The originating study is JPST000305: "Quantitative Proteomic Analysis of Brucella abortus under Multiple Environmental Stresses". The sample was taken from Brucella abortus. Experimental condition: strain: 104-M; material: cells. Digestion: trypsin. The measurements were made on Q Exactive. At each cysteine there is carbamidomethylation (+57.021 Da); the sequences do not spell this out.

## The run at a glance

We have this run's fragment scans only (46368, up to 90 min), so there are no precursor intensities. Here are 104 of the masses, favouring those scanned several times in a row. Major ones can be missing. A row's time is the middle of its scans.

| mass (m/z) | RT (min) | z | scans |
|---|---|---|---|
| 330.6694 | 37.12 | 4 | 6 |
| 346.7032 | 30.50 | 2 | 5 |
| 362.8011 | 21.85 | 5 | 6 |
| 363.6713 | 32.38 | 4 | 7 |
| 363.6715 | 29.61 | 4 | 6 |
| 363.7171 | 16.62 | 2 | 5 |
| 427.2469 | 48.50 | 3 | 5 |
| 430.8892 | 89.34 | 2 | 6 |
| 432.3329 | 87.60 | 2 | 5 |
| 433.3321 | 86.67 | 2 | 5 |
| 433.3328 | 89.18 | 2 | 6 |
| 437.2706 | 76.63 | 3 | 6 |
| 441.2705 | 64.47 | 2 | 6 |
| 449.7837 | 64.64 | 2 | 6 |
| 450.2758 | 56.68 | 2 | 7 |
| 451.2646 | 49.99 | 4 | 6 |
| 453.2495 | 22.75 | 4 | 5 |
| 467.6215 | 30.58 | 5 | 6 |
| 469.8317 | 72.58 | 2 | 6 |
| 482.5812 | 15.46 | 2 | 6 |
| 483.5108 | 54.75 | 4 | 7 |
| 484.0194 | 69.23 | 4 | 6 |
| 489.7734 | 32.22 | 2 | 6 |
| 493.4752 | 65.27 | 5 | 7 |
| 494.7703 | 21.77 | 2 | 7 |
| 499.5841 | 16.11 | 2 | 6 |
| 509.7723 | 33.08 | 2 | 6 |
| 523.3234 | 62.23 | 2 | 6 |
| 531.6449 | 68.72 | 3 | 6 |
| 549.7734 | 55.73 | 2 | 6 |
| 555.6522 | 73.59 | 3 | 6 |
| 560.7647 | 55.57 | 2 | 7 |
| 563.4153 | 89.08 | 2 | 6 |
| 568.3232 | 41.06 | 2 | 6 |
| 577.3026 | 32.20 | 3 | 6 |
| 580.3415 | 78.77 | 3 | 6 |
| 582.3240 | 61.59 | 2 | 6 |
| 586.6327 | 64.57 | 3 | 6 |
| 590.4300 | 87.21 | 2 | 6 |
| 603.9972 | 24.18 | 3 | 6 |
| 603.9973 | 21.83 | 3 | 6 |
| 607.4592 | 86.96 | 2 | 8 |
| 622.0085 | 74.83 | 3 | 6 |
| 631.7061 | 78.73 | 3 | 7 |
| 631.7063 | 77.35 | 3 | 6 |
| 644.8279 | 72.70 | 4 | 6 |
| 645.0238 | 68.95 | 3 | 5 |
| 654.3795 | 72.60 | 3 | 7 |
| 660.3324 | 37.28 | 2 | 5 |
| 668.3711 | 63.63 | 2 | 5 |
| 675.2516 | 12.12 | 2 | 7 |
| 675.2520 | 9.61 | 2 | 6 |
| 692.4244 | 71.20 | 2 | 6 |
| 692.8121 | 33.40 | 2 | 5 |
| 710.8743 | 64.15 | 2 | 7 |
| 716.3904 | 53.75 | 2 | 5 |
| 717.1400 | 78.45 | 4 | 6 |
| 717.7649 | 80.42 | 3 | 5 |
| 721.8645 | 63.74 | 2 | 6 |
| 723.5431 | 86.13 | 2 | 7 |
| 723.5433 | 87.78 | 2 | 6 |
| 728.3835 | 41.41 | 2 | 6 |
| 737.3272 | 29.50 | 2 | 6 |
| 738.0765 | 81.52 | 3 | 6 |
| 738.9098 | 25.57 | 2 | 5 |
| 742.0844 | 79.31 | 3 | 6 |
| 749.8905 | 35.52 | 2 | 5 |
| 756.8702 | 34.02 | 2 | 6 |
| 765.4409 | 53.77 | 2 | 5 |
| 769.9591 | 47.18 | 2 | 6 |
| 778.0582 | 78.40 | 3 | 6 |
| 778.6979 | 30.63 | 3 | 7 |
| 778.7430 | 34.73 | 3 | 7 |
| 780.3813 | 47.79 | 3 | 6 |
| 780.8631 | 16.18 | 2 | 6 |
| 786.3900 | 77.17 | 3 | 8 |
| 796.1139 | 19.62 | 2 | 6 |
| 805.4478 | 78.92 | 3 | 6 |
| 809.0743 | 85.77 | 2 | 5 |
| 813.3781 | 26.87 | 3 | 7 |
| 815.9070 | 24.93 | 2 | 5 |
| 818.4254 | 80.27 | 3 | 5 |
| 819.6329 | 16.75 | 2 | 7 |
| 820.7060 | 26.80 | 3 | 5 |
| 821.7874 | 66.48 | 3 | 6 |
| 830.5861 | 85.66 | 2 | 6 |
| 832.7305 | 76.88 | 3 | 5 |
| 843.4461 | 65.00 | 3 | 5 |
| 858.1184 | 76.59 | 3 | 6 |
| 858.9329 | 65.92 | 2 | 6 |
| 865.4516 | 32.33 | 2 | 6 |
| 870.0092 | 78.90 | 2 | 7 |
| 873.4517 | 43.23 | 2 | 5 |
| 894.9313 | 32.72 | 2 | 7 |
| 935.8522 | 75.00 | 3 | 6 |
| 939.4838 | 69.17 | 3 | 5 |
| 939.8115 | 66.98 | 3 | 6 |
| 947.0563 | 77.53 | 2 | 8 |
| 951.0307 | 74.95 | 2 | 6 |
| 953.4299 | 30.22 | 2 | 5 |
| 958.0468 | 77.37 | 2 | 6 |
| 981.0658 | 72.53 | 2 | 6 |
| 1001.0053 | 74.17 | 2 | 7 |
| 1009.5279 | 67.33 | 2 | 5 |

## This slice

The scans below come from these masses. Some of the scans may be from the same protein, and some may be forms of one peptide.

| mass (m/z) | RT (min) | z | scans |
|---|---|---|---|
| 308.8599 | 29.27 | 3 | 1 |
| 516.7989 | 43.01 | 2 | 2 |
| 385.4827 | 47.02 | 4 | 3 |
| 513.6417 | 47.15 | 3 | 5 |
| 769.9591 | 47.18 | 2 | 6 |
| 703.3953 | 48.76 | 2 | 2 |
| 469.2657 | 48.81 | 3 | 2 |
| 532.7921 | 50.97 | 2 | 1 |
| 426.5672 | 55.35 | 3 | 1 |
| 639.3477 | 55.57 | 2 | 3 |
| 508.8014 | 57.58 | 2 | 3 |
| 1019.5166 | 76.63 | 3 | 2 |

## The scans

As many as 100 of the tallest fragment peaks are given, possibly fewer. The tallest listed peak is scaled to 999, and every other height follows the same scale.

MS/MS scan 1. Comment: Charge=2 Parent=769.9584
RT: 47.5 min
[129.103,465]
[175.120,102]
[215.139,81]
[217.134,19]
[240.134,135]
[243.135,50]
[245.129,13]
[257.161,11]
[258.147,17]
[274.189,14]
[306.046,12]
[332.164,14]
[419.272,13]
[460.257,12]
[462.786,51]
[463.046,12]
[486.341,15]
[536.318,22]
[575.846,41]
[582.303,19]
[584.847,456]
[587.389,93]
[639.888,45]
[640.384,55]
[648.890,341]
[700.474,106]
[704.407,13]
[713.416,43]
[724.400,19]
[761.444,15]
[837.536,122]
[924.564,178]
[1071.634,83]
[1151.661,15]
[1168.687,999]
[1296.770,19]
Sequence: IEKPFSHLTIVVR
Estimated probability: 99%
From: Large ribosomal subunit protein uL22 (rplV, Q57CR3)
Peak annotations: y1 175.120 | a2 215.139 | int(PF-CO) 217.134 | int(EK-H2O) 240.134 | b2 243.135 | int(PF) 245.129 | y2-NH3 257.161 | int(EK) 258.147 | y2 274.189 | int(PFS) 332.164 | y7 2+ 419.272 | int(KPFS) 460.257 | y8 2+ 462.786 | y4 486.341 | y9 2+ 536.318 | y10-H2O 2+ 575.846 | int(PFSHL) 582.303 | y10 2+ 584.847 | y5 587.389 | y11-H2O 2+ 639.888 | y11-NH3 2+ 640.384 | y11 2+ 648.890 | y6 700.474 | y12-H2O 2+ 704.407 | y12 2+ 713.416 | prec-NH3 2+ 761.444 | y7 837.536 | y8 924.564 | y9 1071.634 | y10-NH3 1151.661 | y10 1168.687

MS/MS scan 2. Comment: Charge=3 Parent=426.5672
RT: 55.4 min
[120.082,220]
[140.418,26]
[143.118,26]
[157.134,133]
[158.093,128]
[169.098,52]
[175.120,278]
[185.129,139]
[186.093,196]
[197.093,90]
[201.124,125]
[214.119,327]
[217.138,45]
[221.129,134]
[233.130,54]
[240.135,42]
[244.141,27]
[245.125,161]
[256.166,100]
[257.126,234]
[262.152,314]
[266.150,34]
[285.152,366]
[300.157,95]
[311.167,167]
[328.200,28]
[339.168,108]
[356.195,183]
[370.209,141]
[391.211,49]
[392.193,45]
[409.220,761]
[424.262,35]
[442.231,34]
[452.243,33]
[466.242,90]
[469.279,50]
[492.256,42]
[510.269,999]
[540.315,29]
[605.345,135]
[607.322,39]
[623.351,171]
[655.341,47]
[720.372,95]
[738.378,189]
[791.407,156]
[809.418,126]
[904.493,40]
Sequence: VNAALADLTFSR
Estimated probability: 99%
From: Large ribosomal subunit protein uL22 (rplV, Q57CR3)
Peak annotations: Imm-F 120.082 | int(AL-CO) 157.134 | y1-NH3 158.093 | y1 175.120 | int(AL) 185.129 | b2-NH3 197.093 | b2 214.119 | y2-H2O 244.141 | y2-NH3 245.125 | int(AAL) 256.166 | int(NAA) 257.126 | y2 262.152 | int(LAD) 300.157 | a4 328.200 | b4-NH3 339.168 | b4 356.195 | int(NAAL) 370.209 | y3-H2O 391.211 | y3-NH3 392.193 | y3 409.220 | b5 469.279 | y4-H2O 492.256 | y4 510.269 | b6 540.315 | y5-H2O 605.345 | y5 623.351 | b7 655.341 | y6-H2O 720.372 | y6 738.378 | y7-H2O 791.407 | y7 809.418 | y8-H2O 904.493

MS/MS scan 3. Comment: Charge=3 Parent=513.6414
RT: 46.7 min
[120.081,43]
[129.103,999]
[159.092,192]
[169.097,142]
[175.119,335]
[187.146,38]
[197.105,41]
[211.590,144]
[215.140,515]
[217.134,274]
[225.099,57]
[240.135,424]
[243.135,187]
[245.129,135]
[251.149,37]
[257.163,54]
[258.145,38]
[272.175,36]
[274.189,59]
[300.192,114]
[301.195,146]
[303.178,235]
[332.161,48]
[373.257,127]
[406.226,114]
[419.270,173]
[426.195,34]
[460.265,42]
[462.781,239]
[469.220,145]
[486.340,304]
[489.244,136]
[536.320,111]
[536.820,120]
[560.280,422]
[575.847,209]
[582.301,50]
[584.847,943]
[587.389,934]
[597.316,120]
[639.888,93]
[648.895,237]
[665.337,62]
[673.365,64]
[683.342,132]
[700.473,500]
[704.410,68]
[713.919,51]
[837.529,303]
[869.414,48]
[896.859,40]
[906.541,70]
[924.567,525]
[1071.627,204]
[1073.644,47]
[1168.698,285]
The same neutral mass as scan 1, in a different charge state. Recurring here: scan 1's y7, y7 2+, y8, y8 2+, y9, y9 2+, y10 2+ and y11 2+.
Sequence: IEKPFSHLTIVVR
Estimated probability: 99%
From: Large ribosomal subunit protein uL22 (rplV, Q57CR3)
Peak annotations: Imm-F 120.081 | y1 175.119 | int(SH-CO) 197.105 | a2 215.140 | int(PF-CO) 217.134 | int(SH) 225.099 | int(EK-H2O) 240.135 | b2 243.135 | int(PF) 245.129 | int(HL) 251.149 | y2-NH3 257.163 | int(EK) 258.145 | y2 274.189 | int(PFS) 332.161 | y3 373.257 | y7 2+ 419.270 | y8 2+ 462.781 | int(PFSH) 469.220 | y4 486.340 | y9 2+ 536.320 | y9 2+ iso1 536.820 | y10-H2O 2+ 575.847 | int(PFSHL) 582.301 | y10 2+ 584.847 | y5 587.389 | y11-H2O 2+ 639.888 | y11 2+ 648.895 | y6 700.473 | y12-H2O 2+ 704.410 | y7 837.529 | y8 924.567 | y9 1071.627

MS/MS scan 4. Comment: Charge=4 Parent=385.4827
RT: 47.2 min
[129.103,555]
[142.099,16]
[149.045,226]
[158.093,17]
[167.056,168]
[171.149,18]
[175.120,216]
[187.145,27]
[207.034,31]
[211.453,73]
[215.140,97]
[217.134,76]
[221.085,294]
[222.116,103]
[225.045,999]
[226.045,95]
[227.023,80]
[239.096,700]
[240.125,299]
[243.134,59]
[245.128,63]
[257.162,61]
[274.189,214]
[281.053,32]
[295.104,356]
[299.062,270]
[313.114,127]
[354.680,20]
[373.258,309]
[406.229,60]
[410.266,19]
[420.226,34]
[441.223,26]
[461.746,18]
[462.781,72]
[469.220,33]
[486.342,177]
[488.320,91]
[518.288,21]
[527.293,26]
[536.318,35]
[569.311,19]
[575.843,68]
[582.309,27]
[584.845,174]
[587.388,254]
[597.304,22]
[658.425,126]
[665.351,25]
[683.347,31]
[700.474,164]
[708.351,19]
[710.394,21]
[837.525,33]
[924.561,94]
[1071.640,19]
The same neutral mass as scan 1, in a different charge state and at about the same time. Shared peaks include scan 1's y5, y6, y7, y8, y8 2+, y9, y9 2+ and y10 2+.
Sequence: IEKPFSHLTIVVR
Estimated probability: 99%
From: Large ribosomal subunit protein uL22 (rplV, Q57CR3)
Peak annotations: y1-NH3 158.093 | y1 175.120 | a2 215.140 | b2 243.134 | y2-NH3 257.162 | y2 274.189 | y3 373.258 | y7-H2O 2+ 410.266 | b7 2+ 420.226 | y8 2+ 462.781 | int(PFSH) 469.220 | y4 486.342 | b9-H2O 2+ 518.288 | b9 2+ 527.293 | y9 2+ 536.318 | y10-H2O 2+ 575.843 | int(PFSHL) 582.309 | y10 2+ 584.845 | y5 587.388 | y6 700.474 | y7 837.525 | y8 924.561 | y9 1071.640

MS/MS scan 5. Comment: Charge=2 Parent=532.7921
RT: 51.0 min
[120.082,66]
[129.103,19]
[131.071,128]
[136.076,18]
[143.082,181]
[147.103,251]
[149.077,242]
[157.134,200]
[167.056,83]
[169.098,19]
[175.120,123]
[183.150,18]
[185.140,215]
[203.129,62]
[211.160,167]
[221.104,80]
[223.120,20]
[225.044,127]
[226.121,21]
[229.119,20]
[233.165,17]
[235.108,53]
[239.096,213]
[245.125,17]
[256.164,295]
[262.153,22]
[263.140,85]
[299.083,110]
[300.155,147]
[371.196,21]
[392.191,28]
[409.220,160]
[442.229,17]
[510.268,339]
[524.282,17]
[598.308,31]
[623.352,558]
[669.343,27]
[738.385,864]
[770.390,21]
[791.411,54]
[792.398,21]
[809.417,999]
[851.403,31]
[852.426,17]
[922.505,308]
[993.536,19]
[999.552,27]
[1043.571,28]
Relative to scan 2, the neutral mass is about 213.11 Da lighter. Shared peaks include scan 2's y1, y2, y3, y4, y5, y6 and y7. Shifted by that mass: that scan's b4 to 143.082 (b2 here), b5 to 256.164 (b3 here), b7 to 442.229 (b5 here).
Sequence: AALADLTFSR
Estimated probability: 99%
From: Large ribosomal subunit protein uL22 (rplV, Q57CR3)
Peak annotations: Imm-F 120.082 | b2 143.082 | y1 175.120 | int(DL) 229.119 | int(FS) 235.108 | y2-NH3 245.125 | b3 256.164 | y2 262.153 | int(LAD) 300.155 | int(ALAD) 371.196 | y3-NH3 392.191 | y3 409.220 | b5 442.229 | y4 510.268 | prec-NH3 2+ 524.282 | y5 623.352 | y6 738.385 | y7-H2O 791.411 | y7-NH3 792.398 | y7 809.417 | y8 922.505 | y9 993.536

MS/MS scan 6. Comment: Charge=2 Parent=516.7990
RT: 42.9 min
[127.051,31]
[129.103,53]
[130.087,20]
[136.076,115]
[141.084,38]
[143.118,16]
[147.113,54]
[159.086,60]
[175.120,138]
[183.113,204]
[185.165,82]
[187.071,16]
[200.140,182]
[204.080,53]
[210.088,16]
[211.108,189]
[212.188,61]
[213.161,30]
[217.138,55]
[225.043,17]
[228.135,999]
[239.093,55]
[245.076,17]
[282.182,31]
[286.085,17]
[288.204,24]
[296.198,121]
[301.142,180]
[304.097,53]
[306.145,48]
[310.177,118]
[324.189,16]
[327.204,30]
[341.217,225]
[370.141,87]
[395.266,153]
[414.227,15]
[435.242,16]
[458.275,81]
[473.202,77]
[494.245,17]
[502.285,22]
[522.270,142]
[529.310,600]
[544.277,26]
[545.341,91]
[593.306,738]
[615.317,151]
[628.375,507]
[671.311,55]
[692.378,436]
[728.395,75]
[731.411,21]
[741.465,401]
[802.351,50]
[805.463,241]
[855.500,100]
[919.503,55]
Sequence: LNLVASM[Oxidation]IR
Estimated probability: 99%
From: Large ribosomal subunit protein uL22 (rplV, Q57CR3)
Peak annotations: y1 175.120 | int(LV-CO) 185.165 | a2 200.140 | b2-NH3 211.108 | int(LV) 213.161 | b2 228.135 | y2 288.204 | b3-NH3 324.189 | int(NLV) 327.204 | b3 341.217 | y3 435.242 | y4-CH4SO 458.275 | y4 522.270 | y5-CH4SO 529.310 | y5 593.306 | y6-CH4SO 628.375 | y6 692.378 | y7-CH4SO 741.465 | y7 805.463 | y8 919.503
Probable co-eluting peptide: GDMIAAYYK/2 at m/z 516.25, with y1 147.113 | b3 304.097 | y2 310.177 | y4 544.277 | y5 615.317 | y6 728.395

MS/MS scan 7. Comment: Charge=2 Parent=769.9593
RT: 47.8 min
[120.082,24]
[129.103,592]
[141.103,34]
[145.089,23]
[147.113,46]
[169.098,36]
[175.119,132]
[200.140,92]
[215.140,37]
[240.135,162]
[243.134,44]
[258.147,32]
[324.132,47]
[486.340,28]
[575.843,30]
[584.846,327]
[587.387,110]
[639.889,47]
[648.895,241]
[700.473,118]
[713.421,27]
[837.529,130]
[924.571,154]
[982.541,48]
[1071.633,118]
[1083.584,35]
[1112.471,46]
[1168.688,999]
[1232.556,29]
Same neutral mass as scan 3, in a different charge state. Recurring here: scan 3's y4, y5, y6, y7, y8, y9, y10 2+ and y11 2+.
Sequence: IEKPFSHLTIVVR
Estimated probability: 99%
From: Large ribosomal subunit protein uL22 (rplV, Q57CR3)
Peak annotations: Imm-F 120.082 | y1 175.119 | a2 215.140 | int(EK-H2O) 240.135 | b2 243.134 | int(EK) 258.147 | y4 486.340 | y10-H2O 2+ 575.843 | y10 2+ 584.846 | y5 587.387 | y11-H2O 2+ 639.889 | y11 2+ 648.895 | y6 700.473 | y12 2+ 713.421 | y7 837.529 | y8 924.571 | y9 1071.633 | y10 1168.688

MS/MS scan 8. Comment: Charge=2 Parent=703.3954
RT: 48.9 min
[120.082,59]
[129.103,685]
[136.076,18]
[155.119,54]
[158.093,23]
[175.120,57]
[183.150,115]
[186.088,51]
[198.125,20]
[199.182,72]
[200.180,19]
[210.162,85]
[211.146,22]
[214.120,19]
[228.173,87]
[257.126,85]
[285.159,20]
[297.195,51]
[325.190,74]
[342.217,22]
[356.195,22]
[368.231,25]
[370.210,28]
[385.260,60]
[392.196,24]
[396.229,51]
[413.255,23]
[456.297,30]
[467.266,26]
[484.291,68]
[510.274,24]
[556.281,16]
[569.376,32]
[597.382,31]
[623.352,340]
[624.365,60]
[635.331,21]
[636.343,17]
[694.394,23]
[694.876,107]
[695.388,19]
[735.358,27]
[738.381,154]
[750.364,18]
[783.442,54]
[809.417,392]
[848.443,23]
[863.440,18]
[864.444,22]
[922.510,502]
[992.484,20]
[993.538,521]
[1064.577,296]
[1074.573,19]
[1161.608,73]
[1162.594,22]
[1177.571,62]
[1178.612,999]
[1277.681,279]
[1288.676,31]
Relative to scan 2, this peptide measures about 128.10 Da heavier. Shared peaks include scan 2's y1, y4, y5, y6 and y7. Moved by the same mass: that scan's b2 to 342.217 (b3 here), b4 to 484.291 (b5 here), b5 to 597.382 (b6 here), b7 to 783.442 (b8 here).
Sequence: KVNAALADLTFSR
Estimated probability: 99%
From: Large ribosomal subunit protein uL22 (rplV, Q57CR3)
Peak annotations: Imm-F 120.082 | y1-NH3 158.093 | y1 175.120 | int(NA) 186.088 | a2 200.180 | b2-H2O 210.162 | b2-NH3 211.146 | int(VN) 214.120 | b2 228.173 | int(NAA) 257.126 | int(VNA) 285.159 | b3-NH3 325.190 | b3 342.217 | int(VNAA) 356.195 | int(NAAL) 370.210 | a4 385.260 | y3-NH3 392.196 | b4-NH3 396.229 | b4 413.255 | a5 456.297 | b5-NH3 467.266 | b5 484.291 | y4 510.274 | a6 569.376 | b6 597.382 | y5 623.352 | prec-H2O 2+ 694.394 | prec-NH3 2+ 694.876 | y6 738.381 | b8 783.442 | y7 809.417 | y8 922.510 | y9 993.538 | y10 1064.577 | y11-NH3 1161.608 | y11 1178.612 | y12 1277.681

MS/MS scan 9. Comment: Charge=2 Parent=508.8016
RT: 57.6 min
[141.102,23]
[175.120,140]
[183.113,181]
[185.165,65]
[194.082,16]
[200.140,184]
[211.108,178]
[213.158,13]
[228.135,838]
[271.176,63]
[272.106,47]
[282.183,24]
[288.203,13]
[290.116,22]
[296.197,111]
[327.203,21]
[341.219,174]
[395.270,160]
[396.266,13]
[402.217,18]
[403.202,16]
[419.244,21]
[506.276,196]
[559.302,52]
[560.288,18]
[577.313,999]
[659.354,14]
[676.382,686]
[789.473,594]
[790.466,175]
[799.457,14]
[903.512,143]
Relative to scan 6, the neutral mass is about 15.99 Da lighter. The peaks in common include scan 6's b2, b3, y1 and y2. Moved by the same mass: that scan's y3 to 419.244, y4 to 506.276, y5 to 577.313, y6 to 676.382, y7 to 789.473.
Sequence: LNLVASMIR
Estimated probability: 99%
From: Large ribosomal subunit protein uL22 (rplV, Q57CR3)
Peak annotations: y1 175.120 | int(LV-CO) 185.165 | a2 200.140 | b2-NH3 211.108 | int(LV) 213.158 | b2 228.135 | y2-NH3 271.176 | int(ASM-H2O) 272.106 | y2 288.203 | int(ASM) 290.116 | int(NLV) 327.203 | b3 341.219 | y3-NH3 402.217 | int(ASMI) 403.202 | y3 419.244 | y4 506.276 | y5-H2O 559.302 | y5-NH3 560.288 | y5 577.313 | y6-NH3 659.354 | y6 676.382 | y7 789.473 | y8 903.512

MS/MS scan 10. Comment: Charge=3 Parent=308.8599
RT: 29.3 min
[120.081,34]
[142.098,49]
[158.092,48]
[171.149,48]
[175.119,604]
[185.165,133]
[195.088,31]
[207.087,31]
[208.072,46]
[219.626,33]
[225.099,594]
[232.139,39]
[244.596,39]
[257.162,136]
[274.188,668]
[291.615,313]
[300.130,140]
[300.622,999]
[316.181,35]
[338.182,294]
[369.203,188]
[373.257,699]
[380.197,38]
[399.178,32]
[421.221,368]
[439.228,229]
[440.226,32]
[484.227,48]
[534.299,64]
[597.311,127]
Relative to scan 4, this peptide measures about 614.34 Da lighter. Recurring here: that scan's y1, y2 and y3.
Sequence: SHLTIVVR
Estimated probability: 99%
From: Large ribosomal subunit protein uL22 (rplV, Q57CR3)
Peak annotations: y1-NH3 158.092 | y1 175.119 | b2-H2O 207.087 | b2 225.099 | y2-NH3 257.162 | y2 274.188 | b3 338.182 | y3 373.257 | b4-H2O 421.221 | b4 439.228 | b5-H2O 534.299

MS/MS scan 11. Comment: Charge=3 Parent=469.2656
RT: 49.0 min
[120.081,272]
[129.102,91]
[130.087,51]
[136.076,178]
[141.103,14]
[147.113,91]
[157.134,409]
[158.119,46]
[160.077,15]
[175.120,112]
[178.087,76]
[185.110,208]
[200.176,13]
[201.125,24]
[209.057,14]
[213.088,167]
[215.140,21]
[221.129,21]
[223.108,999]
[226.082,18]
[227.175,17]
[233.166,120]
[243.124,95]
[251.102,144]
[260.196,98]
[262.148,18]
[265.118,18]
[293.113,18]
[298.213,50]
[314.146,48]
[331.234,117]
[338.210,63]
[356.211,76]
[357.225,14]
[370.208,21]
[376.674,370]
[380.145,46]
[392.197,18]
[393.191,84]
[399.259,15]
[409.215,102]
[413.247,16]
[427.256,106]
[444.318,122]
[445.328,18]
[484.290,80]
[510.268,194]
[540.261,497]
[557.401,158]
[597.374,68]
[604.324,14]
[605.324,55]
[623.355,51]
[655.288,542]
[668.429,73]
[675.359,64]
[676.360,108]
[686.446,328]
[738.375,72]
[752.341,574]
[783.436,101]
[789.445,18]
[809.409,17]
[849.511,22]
Same neutral mass as scan 8, at another charge and at about the same time. Shared peaks include scan 8's b5, b6, b8, y1, y4, y5, y6 and y7.
Sequence: KVNAALADLTFSR
Estimated probability: 90%
From: Large ribosomal subunit protein uL22 (rplV, Q57CR3)
Peak annotations: Imm-F 120.081 | y1 175.120 | a2 200.176 | y2 262.148 | y3-NH3 392.197 | y3 409.215 | b4 413.247 | b5 484.290 | y4 510.268 | b6 597.374 | y5 623.355 | y6 738.375 | b8 783.436 | y7 809.409
Probable co-eluting peptide: SYEIIALK/2 at m/z 468.77, with y1 147.113 | b2 251.102 | y2 260.196 | y3 331.234 | b3 380.145 | y4 444.318 | y5 557.401 | y6 686.446 | y7 849.511

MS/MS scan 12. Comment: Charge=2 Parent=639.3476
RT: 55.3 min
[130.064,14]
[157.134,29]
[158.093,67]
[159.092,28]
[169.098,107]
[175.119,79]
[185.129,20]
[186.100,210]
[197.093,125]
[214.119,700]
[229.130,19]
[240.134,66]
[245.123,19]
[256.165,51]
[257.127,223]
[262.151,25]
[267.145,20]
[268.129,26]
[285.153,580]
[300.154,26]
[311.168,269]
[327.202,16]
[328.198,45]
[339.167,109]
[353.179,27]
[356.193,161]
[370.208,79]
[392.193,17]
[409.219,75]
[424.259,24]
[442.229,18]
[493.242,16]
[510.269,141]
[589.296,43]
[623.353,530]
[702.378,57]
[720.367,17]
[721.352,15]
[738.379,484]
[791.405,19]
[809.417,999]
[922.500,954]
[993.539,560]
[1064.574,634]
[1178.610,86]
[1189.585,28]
Same neutral mass as scan 2, in a different charge state and at about the same time. The peaks in common include that scan's b4, y1, y2, y3, y4, y5, y6 and y7.
Sequence: VNAALADLTFSR
Estimated probability: 99%
From: Large ribosomal subunit protein uL22 (rplV, Q57CR3)
Peak annotations: int(AL-CO) 157.134 | y1-NH3 158.093 | y1 175.119 | int(AL) 185.129 | b2-NH3 197.093 | b2 214.119 | y2-NH3 245.123 | int(AAL) 256.165 | y2 262.151 | b3-H2O 267.145 | b3-NH3 268.129 | b3 285.153 | int(LAD) 300.154 | int(AALA) 327.202 | a4 328.198 | b4-NH3 339.167 | b4 356.193 | int(NAAL) 370.208 | y3-NH3 392.193 | y3 409.219 | y4-NH3 493.242 | y4 510.269 | y5 623.353 | y6-H2O 720.367 | y6-NH3 721.352 | y6 738.379 | y7-H2O 791.405 | y7 809.417 | y8 922.500 | y9 993.539 | y10 1064.574 | y11 1178.610

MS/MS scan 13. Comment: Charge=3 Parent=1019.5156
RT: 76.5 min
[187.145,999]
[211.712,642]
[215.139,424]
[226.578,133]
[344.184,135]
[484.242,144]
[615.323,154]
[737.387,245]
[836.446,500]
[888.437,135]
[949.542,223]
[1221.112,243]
Sequence: TLESAIANAENNHDLDVDALIVAEAYVGK isolated at M+1
Estimated probability: 60%
Not ruled out: something unlisted - 40%
From: Large ribosomal subunit protein uL22 (rplV, Q57CR3), if the peptide is right
Peak annotations: a2 187.145 | b2 215.139 | b3 344.184 | b5-H2O 484.242 | b6 615.323 | y7 737.387 | y8 836.446 | y9 949.542 | y23 2+ 1221.112

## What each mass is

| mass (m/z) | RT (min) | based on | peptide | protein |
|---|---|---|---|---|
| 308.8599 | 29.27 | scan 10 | SHLTIVVR | rplV |
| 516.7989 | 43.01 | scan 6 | LNLVASM[Oxidation]IR | rplV |
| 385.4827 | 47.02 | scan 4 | IEKPFSHLTIVVR | rplV |
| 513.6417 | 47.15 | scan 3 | IEKPFSHLTIVVR | rplV |
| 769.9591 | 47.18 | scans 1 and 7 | IEKPFSHLTIVVR | rplV |
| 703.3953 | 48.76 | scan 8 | KVNAALADLTFSR | rplV |
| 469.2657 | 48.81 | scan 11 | KVNAALADLTFSR | rplV |
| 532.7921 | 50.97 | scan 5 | AALADLTFSR | rplV |
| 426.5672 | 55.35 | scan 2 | VNAALADLTFSR | rplV |
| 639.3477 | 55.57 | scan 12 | VNAALADLTFSR | rplV |
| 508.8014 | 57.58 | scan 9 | LNLVASMIR | rplV |
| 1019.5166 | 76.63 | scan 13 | TLESAIANAENNHDLDVDALIVAEAYVGK isolated at M+1 (uncertain) | rplV, if the peptide is right |

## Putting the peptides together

- Scans 1, 2, 3, 4, 5, 6, 7, 8, 9, 10, 11 and 12: 6 peptides of Large ribosomal subunit protein uL22 (rplV, Q57CR3). These scans cover residues 29-37, 40-52 and 108-120 of its 129 residues. Scan 13 may belong here too.